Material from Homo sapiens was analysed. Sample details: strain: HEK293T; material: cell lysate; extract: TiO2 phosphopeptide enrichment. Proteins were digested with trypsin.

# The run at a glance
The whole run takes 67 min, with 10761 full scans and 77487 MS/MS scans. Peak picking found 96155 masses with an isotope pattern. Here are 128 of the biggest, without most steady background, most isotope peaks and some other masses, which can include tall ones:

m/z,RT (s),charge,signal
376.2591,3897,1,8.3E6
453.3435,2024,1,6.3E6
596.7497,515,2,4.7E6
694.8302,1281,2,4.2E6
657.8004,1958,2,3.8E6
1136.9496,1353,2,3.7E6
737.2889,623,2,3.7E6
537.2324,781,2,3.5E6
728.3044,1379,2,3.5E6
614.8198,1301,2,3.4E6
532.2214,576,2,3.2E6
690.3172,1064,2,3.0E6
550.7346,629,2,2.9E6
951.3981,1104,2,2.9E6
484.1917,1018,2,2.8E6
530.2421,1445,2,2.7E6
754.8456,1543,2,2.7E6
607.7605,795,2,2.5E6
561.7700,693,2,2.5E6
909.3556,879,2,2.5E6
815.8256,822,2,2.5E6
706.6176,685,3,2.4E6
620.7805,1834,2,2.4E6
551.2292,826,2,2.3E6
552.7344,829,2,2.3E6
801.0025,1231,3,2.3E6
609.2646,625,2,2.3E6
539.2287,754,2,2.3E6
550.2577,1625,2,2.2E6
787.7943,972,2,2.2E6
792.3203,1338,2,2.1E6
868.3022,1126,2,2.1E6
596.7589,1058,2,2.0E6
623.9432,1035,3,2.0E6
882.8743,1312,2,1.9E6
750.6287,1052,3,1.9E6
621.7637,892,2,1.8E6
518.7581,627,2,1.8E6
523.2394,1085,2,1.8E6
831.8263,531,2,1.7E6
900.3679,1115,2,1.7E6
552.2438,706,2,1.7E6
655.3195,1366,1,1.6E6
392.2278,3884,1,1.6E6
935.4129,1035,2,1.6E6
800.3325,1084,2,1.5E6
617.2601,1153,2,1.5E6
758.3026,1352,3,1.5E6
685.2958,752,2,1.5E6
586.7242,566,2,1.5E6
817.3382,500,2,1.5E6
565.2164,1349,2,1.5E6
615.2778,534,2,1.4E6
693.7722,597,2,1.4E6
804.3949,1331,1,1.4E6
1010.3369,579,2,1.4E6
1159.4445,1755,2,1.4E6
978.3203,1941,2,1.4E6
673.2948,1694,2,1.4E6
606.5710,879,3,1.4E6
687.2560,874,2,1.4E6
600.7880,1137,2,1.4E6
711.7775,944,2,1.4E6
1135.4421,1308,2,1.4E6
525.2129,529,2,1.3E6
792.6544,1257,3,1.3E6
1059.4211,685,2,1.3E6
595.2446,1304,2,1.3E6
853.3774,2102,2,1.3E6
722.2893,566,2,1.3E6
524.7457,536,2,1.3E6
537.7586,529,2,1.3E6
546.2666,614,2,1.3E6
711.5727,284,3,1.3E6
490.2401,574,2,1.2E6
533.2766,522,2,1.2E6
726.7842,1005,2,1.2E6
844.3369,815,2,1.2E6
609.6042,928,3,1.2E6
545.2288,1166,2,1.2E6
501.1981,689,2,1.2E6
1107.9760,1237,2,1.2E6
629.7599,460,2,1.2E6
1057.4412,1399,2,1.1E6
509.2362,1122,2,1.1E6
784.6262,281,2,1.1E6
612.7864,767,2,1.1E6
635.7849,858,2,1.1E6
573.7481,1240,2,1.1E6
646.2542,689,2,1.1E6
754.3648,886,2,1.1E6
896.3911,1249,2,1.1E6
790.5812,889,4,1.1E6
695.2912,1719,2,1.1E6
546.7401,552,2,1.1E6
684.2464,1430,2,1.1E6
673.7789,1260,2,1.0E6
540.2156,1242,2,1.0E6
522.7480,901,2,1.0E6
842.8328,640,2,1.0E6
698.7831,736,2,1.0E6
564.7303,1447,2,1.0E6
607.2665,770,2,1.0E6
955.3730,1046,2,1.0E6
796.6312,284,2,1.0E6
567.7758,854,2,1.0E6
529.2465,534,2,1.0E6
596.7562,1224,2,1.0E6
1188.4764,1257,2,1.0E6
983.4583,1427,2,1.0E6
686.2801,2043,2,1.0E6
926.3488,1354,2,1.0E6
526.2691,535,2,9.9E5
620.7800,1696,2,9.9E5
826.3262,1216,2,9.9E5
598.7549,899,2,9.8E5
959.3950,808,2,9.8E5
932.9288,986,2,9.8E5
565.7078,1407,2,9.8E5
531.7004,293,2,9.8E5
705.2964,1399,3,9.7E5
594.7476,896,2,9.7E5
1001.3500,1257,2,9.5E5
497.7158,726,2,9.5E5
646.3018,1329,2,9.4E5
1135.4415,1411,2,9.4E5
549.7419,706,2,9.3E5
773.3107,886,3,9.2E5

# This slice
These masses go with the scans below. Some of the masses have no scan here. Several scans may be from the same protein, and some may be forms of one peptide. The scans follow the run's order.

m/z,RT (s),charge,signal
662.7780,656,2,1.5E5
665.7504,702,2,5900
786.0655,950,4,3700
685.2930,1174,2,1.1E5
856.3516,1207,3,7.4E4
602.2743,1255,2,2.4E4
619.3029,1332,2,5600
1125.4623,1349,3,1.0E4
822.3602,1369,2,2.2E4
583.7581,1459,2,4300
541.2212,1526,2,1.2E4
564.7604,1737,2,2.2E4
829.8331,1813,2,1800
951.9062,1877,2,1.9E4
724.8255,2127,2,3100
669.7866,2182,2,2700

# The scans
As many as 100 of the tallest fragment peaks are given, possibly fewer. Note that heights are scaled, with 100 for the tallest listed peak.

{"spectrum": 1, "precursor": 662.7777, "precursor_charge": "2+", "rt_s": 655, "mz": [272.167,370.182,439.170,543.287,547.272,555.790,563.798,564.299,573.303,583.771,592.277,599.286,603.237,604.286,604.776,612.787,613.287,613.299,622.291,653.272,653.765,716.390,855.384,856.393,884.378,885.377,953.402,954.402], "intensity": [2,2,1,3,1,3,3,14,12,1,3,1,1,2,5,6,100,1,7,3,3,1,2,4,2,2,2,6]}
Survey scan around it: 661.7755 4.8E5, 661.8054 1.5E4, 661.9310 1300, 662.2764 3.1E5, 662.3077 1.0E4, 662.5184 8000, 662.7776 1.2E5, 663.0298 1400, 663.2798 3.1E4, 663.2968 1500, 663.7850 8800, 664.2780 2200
Peptide matches:
* M[Oxidation]QLWPPSS[Phospho]WP (prob. 25%)
* M[Oxidation]QLWPPS[Phospho]SWP (prob. 5%)
Same sequence; the site is what is uncertain.
Protein: Isoform 3 of 2-oxoglutarate and iron-dependent oxygenase domain-containing protein 2 (OGFOD2, Q6N063-3), if the peptide is right
Ion assignments, assuming the first: 856.393: b7 | 653.765: p-H2O²⁺

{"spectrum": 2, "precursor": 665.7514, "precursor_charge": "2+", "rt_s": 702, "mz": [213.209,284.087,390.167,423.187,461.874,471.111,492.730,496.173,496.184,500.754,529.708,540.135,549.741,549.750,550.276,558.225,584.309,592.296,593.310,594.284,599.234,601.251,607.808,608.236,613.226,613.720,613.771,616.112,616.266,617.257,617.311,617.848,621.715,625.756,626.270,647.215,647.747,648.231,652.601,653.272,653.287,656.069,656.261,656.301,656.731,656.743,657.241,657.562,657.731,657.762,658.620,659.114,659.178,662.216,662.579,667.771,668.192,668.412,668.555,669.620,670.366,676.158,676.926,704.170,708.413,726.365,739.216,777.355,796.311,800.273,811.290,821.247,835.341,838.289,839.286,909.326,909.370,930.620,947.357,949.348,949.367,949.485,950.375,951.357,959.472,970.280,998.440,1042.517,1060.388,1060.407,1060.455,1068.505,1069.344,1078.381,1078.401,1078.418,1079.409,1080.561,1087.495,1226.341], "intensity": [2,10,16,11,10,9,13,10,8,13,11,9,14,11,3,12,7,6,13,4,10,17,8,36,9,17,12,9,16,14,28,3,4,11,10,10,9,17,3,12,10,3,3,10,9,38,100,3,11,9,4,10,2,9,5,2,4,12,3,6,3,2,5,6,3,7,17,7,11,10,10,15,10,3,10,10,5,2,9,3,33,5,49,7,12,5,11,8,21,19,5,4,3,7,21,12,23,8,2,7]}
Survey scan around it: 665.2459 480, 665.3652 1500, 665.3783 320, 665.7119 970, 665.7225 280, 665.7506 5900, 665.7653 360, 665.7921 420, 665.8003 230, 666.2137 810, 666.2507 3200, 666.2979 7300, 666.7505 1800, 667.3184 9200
Peptide matches:
* DHENY[Phospho]VAC[Carbamidomethyl]SR (prob. 99%)
Protein: Small G protein signaling modulator 3 (SGSM3, Q96HU1)
Ion assignments: 592.296: y5 | 835.341: y6 +Y[Phospho] | 949.367: y7 +N | 1078.401: y8 +E | 608.236: y9²⁺ +H | 496.184: b4 | 739.216: b5 +Y[Phospho] | 838.289: b6 +V | 909.326: b7 +A | 1069.344: b8 +C[Carbamidomethyl] | 1060.388: y8-H2O | 599.234: y9-H2O²⁺ | 821.247: b6-NH3 | 656.743: p-H2O²⁺ | 657.241: p-NH3²⁺ | 1079.409: y8+i

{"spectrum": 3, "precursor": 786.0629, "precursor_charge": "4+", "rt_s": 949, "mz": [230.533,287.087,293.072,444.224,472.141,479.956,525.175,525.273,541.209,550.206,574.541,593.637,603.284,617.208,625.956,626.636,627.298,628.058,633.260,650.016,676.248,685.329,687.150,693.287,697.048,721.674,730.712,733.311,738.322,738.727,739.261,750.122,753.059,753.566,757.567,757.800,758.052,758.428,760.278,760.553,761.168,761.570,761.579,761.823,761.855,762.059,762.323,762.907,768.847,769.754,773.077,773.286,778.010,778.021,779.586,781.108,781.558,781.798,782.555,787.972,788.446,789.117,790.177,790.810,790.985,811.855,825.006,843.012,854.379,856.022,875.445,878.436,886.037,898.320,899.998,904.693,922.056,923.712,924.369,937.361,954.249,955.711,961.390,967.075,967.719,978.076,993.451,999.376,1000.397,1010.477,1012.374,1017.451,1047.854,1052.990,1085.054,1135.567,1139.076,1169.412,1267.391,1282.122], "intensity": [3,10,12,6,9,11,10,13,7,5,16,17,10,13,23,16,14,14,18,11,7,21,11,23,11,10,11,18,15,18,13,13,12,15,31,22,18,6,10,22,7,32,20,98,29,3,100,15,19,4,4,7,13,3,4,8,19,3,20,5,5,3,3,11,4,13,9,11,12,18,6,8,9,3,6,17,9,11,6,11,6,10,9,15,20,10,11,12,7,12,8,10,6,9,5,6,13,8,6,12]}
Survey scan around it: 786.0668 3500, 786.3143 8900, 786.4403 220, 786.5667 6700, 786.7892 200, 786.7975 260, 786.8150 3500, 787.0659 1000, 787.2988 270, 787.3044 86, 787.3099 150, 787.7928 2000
Peptide matches:
* NEEDEGHSNSS[Phospho]PRHS[Phospho]EAATAQREEWK (prob. 55%)
* NEEDEGHSNSS[Phospho]PRHSEAAT[Phospho]AQREEWK (prob. 10%)
* NEEDEGHSNS[Phospho]SPRHS[Phospho]EAATAQREEWK (prob. 10%)
Same sequence; the site is what is uncertain.
Protein: Heterogeneous nuclear ribonucleoprotein D0 (HNRNPD, Q14103), if the peptide is right
Ion assignments, assuming the first: 875.445: y6 | 811.855: y13²⁺ | 625.956: y15³⁺ +PR | 923.712: y23³⁺ | 617.208: b5 | 898.320: b8 +GHS | 1012.374: b9 +N | 550.206: b10²⁺ +S | 760.278: b13²⁺ +S[Phospho]PR | 1047.854: b18²⁺ | 444.224: y3-H2O | 761.570: p-H3PO4⁴⁺ | 781.558: p-H2O⁴⁺ | 761.823: p-H3PO4⁴⁺+i

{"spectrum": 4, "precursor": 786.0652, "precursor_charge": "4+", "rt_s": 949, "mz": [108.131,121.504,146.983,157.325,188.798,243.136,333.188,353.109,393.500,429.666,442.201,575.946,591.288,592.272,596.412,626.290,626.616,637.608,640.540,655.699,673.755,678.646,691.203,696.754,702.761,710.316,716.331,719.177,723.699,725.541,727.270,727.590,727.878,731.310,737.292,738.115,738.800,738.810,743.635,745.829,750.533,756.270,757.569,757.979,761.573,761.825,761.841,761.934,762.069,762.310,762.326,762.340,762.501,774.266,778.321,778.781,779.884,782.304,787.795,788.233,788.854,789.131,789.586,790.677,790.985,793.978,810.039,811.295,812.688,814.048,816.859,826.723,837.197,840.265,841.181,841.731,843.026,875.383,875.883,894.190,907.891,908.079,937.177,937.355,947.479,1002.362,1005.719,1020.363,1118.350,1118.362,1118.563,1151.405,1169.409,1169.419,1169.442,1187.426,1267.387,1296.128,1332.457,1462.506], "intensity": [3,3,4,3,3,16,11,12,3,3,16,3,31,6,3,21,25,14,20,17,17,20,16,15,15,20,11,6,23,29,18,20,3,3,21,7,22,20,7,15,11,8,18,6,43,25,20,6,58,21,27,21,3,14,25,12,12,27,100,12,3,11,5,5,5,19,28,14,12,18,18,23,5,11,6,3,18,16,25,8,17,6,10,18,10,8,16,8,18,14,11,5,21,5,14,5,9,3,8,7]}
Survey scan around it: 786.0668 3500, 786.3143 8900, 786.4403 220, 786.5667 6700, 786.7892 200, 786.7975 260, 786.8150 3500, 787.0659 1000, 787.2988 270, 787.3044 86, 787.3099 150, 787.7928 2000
Peptide matches:
* NEEDEGHSNSS[Phospho]PRHS[Phospho]EAATAQREEWK (prob. 15%)
* NEEDEGHS[Phospho]NSS[Phospho]PRHSEAATAQREEWK (prob. 15%)
* NEEDEGHSNS[Phospho]S[Phospho]PRHSEAATAQREEWK (prob. 10%)
* NEEDEGHS[Phospho]NSSPRHS[Phospho]EAATAQREEWK (prob. 5%)
Same sequence; the site is what is uncertain.
Protein: Heterogeneous nuclear ribonucleoprotein D0 (HNRNPD, Q14103), if the peptide is right
Ion assignments, assuming the first: 333.188: y2 +WK | 591.288: y4 +EE | 1118.563: y9 | 811.295: b7 | 756.270: b20³⁺ | 761.573: p-H3PO4⁴⁺ | 761.825: p-H3PO4⁴⁺+i | 762.069: p-H3PO4⁴⁺+2i | 762.326: p-H3PO4⁴⁺+3i

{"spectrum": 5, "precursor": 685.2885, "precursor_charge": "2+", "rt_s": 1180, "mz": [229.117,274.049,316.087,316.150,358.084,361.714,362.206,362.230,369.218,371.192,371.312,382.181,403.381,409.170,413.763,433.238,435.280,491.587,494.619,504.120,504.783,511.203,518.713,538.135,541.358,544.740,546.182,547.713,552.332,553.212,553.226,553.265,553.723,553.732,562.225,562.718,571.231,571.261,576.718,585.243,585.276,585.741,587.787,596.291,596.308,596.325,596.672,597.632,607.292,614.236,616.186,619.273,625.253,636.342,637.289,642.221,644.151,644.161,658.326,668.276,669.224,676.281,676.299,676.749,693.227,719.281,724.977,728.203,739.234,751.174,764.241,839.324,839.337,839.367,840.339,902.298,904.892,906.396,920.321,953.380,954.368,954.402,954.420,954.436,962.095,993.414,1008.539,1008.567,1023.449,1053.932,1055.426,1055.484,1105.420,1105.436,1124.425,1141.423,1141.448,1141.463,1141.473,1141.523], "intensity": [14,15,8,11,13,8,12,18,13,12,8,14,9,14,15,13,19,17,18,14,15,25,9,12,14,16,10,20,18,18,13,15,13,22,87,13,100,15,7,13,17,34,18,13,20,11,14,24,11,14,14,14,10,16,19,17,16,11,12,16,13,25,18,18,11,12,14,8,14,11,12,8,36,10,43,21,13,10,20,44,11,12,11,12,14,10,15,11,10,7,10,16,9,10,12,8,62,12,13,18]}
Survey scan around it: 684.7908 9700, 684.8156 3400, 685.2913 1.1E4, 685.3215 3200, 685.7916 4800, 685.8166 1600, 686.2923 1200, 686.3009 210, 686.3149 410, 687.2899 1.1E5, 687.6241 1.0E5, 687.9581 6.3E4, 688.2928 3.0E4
Peptide matches:
* DISTNY[Phospho]YASQK (prob. 55%)
* DISTNYY[Phospho]ASQK (prob. 40%)
Same sequence; the site is what is uncertain.
Protein: Endoplasmin (HSP90B1, P14625)
Ion assignments, assuming the first: 362.206: y3 +SQK | 433.238: y4 +A | 596.308: y5 +Y | 839.337: y6 +Y[Phospho] | 953.380: y7 +N | 1141.463: y9 +ST | 571.231: y9²⁺ | 229.117: b2 +DI | 316.150: b3 +S | 518.713: y8-H2O²⁺ | 1124.425: y9-NH3 | 562.225: y9-H2O²⁺ | 562.718: y9-NH3²⁺ | 619.273: y10-NH3²⁺ | 920.321: b7-NH3 | 676.281: p-H2O²⁺

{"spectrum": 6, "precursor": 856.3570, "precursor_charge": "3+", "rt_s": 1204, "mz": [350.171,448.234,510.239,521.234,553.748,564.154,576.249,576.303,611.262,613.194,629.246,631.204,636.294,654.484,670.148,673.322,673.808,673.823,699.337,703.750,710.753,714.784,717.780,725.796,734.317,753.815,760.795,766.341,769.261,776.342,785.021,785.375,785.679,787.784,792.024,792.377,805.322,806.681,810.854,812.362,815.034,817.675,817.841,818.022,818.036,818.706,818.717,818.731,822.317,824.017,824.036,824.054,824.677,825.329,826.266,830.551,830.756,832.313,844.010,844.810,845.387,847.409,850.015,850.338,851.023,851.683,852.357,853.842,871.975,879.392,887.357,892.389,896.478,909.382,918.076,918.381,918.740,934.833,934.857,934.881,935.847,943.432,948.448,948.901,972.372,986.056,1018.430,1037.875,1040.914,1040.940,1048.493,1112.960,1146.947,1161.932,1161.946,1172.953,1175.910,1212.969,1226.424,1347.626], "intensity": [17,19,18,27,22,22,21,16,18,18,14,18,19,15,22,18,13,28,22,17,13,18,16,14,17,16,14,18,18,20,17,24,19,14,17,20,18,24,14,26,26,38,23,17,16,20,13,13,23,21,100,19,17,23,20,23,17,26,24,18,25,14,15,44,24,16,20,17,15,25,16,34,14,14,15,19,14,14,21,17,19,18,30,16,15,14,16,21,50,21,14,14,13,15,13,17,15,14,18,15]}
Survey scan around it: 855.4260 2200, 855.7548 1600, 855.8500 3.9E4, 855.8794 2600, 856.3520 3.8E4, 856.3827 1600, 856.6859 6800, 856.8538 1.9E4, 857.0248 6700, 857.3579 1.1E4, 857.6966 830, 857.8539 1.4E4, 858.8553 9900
Peptide matches:
* AADSQNSGEGNTGAAESSFS[Phospho]QEVSR picked at isotope +1 (prob. 20%)
* AADSQNSGEGNTGAAESS[Phospho]FSQEVSR picked at isotope +1 (prob. 15%)
* AADSQNSGEGNTGAAES[Phospho]SFSQEVSR picked at isotope +1 (prob. 10%)
* AADSQNSGEGNTGAAESSFSQEVS[Phospho]R picked at isotope +1 (prob. 10%)
Same sequence; the site is what is uncertain.
Protein: Nucleoprotein TPR (TPR, P12270), if the peptide is right
Ion assignments, assuming the first: 825.329: y15²⁺ | 853.842: y16²⁺ +G | 918.381: y17²⁺ +E | 776.342: y15-H3PO4²⁺ | 909.382: y17-H2O²⁺ | 850.015: p-H2O³⁺ | 850.338: p-NH3³⁺

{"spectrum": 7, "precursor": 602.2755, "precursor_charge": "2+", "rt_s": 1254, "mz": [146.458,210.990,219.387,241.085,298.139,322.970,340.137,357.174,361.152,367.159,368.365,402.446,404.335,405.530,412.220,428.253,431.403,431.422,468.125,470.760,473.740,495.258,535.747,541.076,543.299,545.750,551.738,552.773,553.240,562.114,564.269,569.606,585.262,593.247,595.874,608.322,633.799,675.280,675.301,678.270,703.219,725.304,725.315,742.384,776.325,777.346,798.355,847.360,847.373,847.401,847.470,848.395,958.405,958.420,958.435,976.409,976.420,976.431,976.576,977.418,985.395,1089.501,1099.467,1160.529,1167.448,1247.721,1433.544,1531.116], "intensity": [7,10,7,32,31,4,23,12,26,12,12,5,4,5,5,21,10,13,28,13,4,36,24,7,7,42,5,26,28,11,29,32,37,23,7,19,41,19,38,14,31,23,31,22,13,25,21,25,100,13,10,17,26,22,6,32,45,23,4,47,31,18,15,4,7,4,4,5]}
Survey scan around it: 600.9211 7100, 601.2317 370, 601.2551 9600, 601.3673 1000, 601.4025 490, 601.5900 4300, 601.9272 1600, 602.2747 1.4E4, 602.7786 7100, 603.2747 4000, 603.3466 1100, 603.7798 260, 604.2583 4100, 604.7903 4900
Peptide matches:
* NLEATY[Phospho]GTVR (prob. 95%)
Protein: Ankyrin repeat domain-containing protein 26 (ANKRD26, Q9UPS8)
Ion assignments: 675.280: y5 | 776.325: y6 +T | 847.373: y7 +A | 976.409: y8 +E | 1089.501: y9 +L | 357.174: b3 +NLE | 958.405: y8-H2O

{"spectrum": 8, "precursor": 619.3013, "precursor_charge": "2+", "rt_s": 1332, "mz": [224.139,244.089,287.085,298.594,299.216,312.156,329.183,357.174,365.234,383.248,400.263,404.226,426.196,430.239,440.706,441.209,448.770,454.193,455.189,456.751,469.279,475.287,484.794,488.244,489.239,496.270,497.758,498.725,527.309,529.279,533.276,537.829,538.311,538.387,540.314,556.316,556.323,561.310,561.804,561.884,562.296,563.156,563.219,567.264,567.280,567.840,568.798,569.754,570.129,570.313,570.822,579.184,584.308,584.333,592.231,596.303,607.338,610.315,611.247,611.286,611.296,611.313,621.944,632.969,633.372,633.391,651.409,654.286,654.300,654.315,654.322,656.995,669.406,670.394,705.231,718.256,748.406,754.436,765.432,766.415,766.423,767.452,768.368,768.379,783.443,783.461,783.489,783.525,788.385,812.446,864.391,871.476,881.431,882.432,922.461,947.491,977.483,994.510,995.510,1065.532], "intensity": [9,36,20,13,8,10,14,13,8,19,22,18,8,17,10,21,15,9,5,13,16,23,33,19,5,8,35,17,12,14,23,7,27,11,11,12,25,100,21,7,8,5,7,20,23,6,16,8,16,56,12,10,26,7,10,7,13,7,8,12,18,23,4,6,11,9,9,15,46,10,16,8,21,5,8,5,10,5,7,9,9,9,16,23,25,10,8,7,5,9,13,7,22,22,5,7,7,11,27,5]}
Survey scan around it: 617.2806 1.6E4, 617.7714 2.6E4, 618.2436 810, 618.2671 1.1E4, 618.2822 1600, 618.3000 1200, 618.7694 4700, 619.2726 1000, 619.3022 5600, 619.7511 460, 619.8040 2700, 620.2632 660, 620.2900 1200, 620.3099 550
Peptide matches:
* GDALNLSS[Phospho]PKR (prob. 99%)
Protein: Zinc finger and SCAN domain-containing protein 5A (ZSCAN5A, Q9BUG6) (or a close relative)
Ion assignments: 400.263: y3 +PKR | 567.264: y4 +S[Phospho] | 654.300: y5 +S | 881.431: y7 +NL | 441.209: y7²⁺ | 994.510: y8 +L | 497.758: y8²⁺ | 1065.532: y9 +A | 533.276: y9²⁺ | 244.089: b3 +GDA | 357.174: b4 +L | 584.308: b6 +NL | 383.248: y3-NH3 | 469.279: y4-H3PO4 | 556.323: y5-H3PO4 | 669.406: y6-H3PO4 | 783.443: y7-H3PO4 | 864.391: y7-NH3 | 977.483: y8-NH3 | 448.770: y8-H3PO4²⁺ | 489.239: y8-NH3²⁺ | 454.193: b5-NH3 | 567.280: b6-NH3 | 654.315: b7-NH3 | 329.183: a4 | 570.313: p-H3PO4²⁺ | 882.432: y7+i

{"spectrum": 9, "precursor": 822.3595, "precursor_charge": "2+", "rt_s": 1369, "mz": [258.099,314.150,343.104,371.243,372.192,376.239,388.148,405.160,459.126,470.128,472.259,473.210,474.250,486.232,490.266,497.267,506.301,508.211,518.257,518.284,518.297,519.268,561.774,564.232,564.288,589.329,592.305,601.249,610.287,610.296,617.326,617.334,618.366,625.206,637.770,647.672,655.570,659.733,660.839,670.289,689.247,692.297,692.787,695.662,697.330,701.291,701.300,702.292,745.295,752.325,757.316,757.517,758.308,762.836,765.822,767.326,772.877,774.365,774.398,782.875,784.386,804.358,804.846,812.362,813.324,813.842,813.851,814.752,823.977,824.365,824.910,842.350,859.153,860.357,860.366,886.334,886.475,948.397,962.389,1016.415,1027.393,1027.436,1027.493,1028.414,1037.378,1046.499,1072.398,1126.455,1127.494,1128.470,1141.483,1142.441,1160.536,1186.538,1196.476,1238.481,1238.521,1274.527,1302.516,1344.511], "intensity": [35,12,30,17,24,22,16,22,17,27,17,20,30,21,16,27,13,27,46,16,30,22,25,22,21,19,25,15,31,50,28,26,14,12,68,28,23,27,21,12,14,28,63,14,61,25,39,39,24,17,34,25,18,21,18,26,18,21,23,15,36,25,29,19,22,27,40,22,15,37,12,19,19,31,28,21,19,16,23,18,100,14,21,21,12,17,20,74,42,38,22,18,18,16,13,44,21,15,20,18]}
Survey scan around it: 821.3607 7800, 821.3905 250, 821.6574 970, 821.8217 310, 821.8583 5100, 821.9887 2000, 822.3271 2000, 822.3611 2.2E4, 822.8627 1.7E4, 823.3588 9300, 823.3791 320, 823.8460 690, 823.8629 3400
Peptide matches:
* IEQFVY[Phospho]SSPHDNK (prob. 98%)
Protein: Serine--tRNA ligase, cytoplasmic (SARS1, P49591)
Ion assignments: 610.296: y5 | 697.330: y6 +S | 1027.393: y8 +Y[Phospho]S | 1126.455: y9 +V | 701.300: y11²⁺ +QF | 765.822: y12²⁺ +E | 518.257: b4 | 617.326: b5 +V | 860.357: b6 +Y[Phospho] | 692.297: b11²⁺ | 767.326: y7-NH3 | 692.787: y11-NH3²⁺ | 757.316: y12-NH3²⁺ | 842.350: b6-H2O | 1016.415: b8-H2O | 490.266: a4 | 813.842: p-NH3²⁺

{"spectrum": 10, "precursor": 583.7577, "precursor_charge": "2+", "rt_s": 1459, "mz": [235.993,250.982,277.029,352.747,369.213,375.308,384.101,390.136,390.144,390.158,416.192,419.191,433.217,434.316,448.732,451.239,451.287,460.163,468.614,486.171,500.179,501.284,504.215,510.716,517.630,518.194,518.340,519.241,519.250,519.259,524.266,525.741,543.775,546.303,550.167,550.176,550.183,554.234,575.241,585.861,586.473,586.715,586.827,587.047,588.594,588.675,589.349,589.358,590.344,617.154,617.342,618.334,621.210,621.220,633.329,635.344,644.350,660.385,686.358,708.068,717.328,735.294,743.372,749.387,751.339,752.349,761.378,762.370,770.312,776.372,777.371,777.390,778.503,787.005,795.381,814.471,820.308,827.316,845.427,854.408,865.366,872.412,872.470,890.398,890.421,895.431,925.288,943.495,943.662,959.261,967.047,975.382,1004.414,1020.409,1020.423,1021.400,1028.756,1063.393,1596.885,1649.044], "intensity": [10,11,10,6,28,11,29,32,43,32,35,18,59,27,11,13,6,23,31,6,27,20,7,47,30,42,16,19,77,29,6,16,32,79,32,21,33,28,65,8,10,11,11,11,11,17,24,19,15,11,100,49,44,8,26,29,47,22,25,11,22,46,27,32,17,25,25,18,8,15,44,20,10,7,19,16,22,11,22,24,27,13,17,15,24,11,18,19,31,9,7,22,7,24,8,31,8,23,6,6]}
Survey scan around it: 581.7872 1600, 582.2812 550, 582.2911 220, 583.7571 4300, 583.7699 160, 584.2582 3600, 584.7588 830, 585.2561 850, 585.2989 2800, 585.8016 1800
Peptide matches:
* RFEIAC[Carbamidomethyl]Y[Phospho]K (prob. 99%)
Protein: Ribosome maturation protein SBDS (SBDS, Q9Y3A5)
Ion assignments: 390.144: y2 +Y[Phospho]K | 550.176: y3 +C[Carbamidomethyl] | 621.210: y4 +A | 433.217: b3 +RFE | 546.303: b4 +I | 617.342: b5 +A | 777.371: b6 +C[Carbamidomethyl] | 1020.409: b7 +Y[Phospho] | 416.192: b3-NH3 | 589.349: a5 | 575.241: p-NH3²⁺

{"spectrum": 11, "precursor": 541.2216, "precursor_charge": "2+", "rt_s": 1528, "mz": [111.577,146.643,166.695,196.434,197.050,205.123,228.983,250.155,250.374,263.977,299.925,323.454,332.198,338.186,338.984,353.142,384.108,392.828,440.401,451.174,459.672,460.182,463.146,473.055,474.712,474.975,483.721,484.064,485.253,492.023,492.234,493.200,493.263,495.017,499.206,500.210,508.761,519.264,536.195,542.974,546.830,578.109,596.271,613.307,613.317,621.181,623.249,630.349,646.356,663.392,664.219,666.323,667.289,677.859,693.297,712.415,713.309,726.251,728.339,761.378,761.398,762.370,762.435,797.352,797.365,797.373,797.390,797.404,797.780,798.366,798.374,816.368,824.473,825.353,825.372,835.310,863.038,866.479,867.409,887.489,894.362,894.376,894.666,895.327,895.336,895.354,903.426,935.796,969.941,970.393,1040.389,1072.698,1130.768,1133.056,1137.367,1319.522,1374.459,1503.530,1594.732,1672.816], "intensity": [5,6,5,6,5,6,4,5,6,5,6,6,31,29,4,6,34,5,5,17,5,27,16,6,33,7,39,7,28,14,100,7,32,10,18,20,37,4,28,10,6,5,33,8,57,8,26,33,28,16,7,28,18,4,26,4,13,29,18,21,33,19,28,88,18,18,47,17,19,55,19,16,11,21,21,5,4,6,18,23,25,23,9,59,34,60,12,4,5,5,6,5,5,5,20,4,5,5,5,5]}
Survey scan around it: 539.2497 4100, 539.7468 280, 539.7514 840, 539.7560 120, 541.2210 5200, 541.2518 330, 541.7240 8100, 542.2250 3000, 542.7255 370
Peptide matches:
* SVS[Phospho]DQFYR (prob. 98%)
Protein: Eukaryotic translation initiation factor 5 (EIF5, P55010)
Ion assignments: 338.186: y2 +YR | 485.253: y3 +F | 613.307: y4 +Q | 728.339: y5 +D | 895.336: y6 +S[Phospho] | 726.251: b6-H2O | 492.234: p-H3PO4²⁺

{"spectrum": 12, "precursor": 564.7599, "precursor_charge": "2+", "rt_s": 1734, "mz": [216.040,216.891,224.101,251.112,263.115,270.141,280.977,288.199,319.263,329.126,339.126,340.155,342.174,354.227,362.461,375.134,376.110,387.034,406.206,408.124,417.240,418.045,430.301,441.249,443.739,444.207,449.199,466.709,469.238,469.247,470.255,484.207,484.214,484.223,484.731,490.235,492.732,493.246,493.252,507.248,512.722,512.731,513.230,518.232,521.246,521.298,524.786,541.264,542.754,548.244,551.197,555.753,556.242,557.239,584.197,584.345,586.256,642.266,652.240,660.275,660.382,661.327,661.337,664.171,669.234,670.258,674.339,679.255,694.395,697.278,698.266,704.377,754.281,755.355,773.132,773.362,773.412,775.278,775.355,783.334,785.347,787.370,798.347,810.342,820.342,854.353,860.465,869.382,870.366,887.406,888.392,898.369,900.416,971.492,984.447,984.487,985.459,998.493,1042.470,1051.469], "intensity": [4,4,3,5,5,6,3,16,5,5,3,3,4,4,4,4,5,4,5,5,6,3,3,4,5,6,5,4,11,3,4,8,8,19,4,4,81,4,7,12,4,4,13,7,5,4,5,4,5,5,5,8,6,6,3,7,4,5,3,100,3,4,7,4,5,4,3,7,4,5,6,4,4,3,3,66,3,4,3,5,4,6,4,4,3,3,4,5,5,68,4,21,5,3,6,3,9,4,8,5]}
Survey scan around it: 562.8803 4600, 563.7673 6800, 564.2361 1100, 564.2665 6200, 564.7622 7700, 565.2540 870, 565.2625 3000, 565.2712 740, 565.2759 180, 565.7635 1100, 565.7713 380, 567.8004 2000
Peptide matches:
* SGPNIY[Phospho]ELR (prob. 99%)
Protein: Protein NipSnap homolog 2 (NIPSNAP2, O75323)
Ion assignments: 288.199: y2 +LR | 417.240: y3 +E | 660.275: y4 +Y[Phospho] | 773.362: y5 +I | 887.406: y6 +N | 444.207: y6²⁺ | 984.447: y7 +P | 492.732: y7²⁺ | 521.246: y8²⁺ +G | 469.238: b5 | 642.266: y4-H2O | 755.355: y5-H2O | 869.382: y6-H2O | 870.366: y6-NH3 | 484.214: y7-NH3²⁺ | 512.731: y8-NH3²⁺ | 224.101: b3-H2O | 339.126: b4-NH3 | 441.249: a5 | 555.753: p-H2O²⁺ | 556.242: p-NH3²⁺ | 810.342: PNIY[Phospho]EL internal

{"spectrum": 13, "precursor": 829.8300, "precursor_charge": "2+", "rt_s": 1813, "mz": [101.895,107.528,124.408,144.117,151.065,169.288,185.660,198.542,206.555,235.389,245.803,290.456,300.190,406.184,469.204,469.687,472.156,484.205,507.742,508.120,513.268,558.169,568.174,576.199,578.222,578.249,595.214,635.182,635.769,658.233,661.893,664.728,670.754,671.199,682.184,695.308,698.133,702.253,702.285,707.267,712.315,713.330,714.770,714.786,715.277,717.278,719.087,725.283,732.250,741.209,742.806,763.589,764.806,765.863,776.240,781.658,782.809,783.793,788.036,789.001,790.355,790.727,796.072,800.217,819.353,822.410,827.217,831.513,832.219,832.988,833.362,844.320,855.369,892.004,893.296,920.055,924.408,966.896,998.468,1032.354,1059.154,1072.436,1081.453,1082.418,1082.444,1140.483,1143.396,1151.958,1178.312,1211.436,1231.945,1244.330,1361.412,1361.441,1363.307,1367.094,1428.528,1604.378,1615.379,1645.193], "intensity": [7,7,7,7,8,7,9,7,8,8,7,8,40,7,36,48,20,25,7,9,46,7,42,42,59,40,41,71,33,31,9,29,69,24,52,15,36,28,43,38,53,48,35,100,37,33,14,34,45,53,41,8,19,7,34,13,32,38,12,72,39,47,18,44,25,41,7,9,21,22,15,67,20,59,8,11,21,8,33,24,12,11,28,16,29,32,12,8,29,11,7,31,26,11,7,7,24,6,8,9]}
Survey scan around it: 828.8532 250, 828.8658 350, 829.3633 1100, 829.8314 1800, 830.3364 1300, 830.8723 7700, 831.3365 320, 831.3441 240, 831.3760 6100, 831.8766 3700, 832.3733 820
Peptide matches:
* MVIY[Phospho]DLHESTY[Phospho]K (prob. 90%)
Protein: Very large A-kinase anchor protein (CRYBG3, Q68DQ2)
Ion assignments: 578.222: y4 | 707.267: y5 +E | 844.320: y6 +H | 1072.436: y8 +DL | 658.233: y9²⁺ +Y[Phospho] | 1428.528: y10 +I | 714.770: y10²⁺ | 702.253: b5 | 1081.453: b8 +LHE | 715.277: y10²⁺+i

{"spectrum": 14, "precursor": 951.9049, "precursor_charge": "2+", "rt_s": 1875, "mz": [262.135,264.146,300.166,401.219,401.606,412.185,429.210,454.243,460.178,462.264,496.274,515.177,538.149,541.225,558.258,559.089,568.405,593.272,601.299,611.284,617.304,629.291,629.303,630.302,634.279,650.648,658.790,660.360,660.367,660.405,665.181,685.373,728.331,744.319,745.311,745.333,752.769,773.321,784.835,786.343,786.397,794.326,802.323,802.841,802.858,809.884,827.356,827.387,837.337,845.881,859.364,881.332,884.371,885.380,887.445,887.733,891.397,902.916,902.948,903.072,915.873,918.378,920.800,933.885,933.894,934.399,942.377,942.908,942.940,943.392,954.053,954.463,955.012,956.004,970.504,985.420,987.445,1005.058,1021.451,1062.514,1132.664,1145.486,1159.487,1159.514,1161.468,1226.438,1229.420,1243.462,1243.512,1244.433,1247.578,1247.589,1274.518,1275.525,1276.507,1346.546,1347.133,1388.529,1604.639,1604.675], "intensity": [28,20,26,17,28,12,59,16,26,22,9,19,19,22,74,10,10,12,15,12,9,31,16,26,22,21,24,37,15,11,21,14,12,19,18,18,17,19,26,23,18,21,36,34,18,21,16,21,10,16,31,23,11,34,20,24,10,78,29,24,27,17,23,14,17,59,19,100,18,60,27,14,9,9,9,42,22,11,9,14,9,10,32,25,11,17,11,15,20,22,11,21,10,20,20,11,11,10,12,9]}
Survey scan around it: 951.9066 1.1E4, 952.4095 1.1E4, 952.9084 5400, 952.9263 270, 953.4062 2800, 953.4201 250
Peptide matches:
* WLEEADSSTGS[Phospho]PTSIDK (prob. 98%)
Protein: POU domain, class 3, transcription factor 3 (POU3F3, P20264) (or a close relative)
Ion assignments: 262.135: y2 +DK | 462.264: y4 +SI | 660.360: y6 +PT | 827.356: y7 +S[Phospho] | 884.371: y8 +G | 985.420: y9 +T | 1159.487: y11 +SS | 1274.518: y12 +D | 802.323: y15²⁺ +EEA | 300.166: b2 +WL | 429.210: b3 +E | 558.258: b4 +E | 629.291: b5 +A | 744.319: b6 +D | 918.378: b8 +SS | 1243.462: b11 +TGS[Phospho] | 786.397: y8-H3PO4 | 887.445: y9-H3PO4 | 1247.578: y13-H3PO4 | 809.884: y16-H3PO4²⁺ | 611.284: b5-H2O | 1145.486: b11-H3PO4 | 401.219: a3 | 601.299: a5 | 902.916: p-H3PO4²⁺ | 942.908: p-H2O²⁺ | 943.392: p-NH3²⁺

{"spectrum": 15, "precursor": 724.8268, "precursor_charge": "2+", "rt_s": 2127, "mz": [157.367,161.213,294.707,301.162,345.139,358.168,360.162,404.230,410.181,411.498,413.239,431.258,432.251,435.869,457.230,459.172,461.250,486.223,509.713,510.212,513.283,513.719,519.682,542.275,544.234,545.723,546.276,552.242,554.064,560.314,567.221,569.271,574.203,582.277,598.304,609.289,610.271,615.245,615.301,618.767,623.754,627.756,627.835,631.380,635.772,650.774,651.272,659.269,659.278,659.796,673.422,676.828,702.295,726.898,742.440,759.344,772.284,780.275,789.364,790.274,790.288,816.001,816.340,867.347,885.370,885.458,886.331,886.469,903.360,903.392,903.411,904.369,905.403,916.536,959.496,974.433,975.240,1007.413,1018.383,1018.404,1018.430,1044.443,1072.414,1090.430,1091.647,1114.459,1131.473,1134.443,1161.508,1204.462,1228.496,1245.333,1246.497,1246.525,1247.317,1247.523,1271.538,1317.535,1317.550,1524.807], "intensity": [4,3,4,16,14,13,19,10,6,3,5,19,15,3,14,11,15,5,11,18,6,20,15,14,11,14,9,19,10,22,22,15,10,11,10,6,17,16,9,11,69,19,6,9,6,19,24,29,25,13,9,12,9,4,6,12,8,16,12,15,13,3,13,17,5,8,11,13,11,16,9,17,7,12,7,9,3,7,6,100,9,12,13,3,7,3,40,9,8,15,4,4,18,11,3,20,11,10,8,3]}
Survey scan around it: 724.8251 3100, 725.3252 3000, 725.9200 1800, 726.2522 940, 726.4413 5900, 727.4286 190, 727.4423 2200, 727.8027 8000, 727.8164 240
Peptide matches:
* SDNKDDDIDIDAI (prob. 99%)
Protein: Eukaryotic translation initiation factor 5 (EIF5, P55010)
Ion assignments: 431.258: y4 | 546.276: y5 +D | 790.288: b7 | 903.360: b8 +I | 1018.404: b9 +D | 1131.473: b10 +I | 1246.497: b11 +D | 623.754: b11²⁺ | 1317.550: b12 +A | 659.278: b12²⁺ | 413.239: y4-H2O | 772.284: b7-H2O | 885.370: b8-H2O | 886.331: b8-NH3 | 1114.459: b10-NH3 | 1228.496: b11-H2O | 615.245: b11-NH3²⁺ | 650.774: b12-NH3²⁺ | 457.230: DIDI internal | 459.172: DDDI internal | 651.272: b12-NH3²⁺+i

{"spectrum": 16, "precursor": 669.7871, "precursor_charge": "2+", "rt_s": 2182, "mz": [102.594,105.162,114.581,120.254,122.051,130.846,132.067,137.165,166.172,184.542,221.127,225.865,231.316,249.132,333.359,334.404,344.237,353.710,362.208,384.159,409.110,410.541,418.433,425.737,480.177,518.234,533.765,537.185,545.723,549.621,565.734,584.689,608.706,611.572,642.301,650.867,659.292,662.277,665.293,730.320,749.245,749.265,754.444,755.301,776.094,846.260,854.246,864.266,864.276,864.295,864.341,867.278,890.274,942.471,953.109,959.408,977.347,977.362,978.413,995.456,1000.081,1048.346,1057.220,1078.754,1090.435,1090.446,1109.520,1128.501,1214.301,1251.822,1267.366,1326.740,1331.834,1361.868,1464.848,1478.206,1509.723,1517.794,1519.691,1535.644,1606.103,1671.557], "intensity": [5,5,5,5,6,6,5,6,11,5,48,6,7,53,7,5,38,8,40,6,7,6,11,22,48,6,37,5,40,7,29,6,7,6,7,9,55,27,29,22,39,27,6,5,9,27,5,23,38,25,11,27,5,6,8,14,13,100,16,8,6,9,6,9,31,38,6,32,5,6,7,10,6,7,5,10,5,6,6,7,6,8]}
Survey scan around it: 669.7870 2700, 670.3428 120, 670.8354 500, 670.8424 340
Peptide matches:
* TFLLDSDY[Phospho]ER (prob. 90%)
Protein: Myotubularin-related protein 5 (SBF1, O95248) (or a close relative)
Ion assignments: 749.245: y5 | 864.276: y6 +D | 977.362: y7 +L | 1090.446: y8 +L | 545.723: y8²⁺ | 362.208: b3 +TFL | 846.260: y6-H2O | 480.177: y7-H2O²⁺ | 221.127: a2

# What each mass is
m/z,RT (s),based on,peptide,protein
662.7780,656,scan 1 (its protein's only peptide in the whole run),M[Oxidation]QLWPPSS[Phospho]WP (only a guess),"OGFOD2, if the peptide is right (rests on one peptide)"
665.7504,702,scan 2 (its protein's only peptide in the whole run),DHENY[Phospho]VAC[Carbamidomethyl]SR,SGSM3 (rests on one peptide)
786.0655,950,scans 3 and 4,NEEDEGHSNSS[Phospho]PRHS[Phospho]EAATAQREEWK (uncertain),"HNRNPD, if the peptide is right"
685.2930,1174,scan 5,DISTNY[Phospho]YASQK (site uncertain),HSP90B1
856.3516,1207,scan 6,AADSQNSGEGNTGAAESSFS[Phospho]QEVSR picked at isotope +1 (only a guess),"TPR, if the peptide is right"
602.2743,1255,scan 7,NLEATY[Phospho]GTVR,ANKRD26
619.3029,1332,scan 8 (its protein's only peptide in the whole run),GDALNLSS[Phospho]PKR,ZSCAN5A (or a close relative) (rests on one peptide)
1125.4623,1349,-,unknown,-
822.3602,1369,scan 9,IEQFVY[Phospho]SSPHDNK,SARS1
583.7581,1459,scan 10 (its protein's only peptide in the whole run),RFEIAC[Carbamidomethyl]Y[Phospho]K,SBDS (rests on one peptide)
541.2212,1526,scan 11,SVS[Phospho]DQFYR,EIF5
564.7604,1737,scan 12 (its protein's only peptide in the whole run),SGPNIY[Phospho]ELR,NIPSNAP2 (rests on one peptide)
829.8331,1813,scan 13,MVIY[Phospho]DLHESTY[Phospho]K,CRYBG3
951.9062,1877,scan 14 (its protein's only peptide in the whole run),WLEEADSSTGS[Phospho]PTSIDK,POU3F3 (or a close relative) (rests on one peptide)
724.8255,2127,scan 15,SDNKDDDIDIDAI,EIF5
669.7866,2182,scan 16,TFLLDSDY[Phospho]ER,SBF1 (or a close relative)

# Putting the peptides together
- Scans 11 and 15: 2 peptides of Eukaryotic translation initiation factor 5 (EIF5, P55010). These scans cover residues 8-15 and 419-431 of its 431 residues.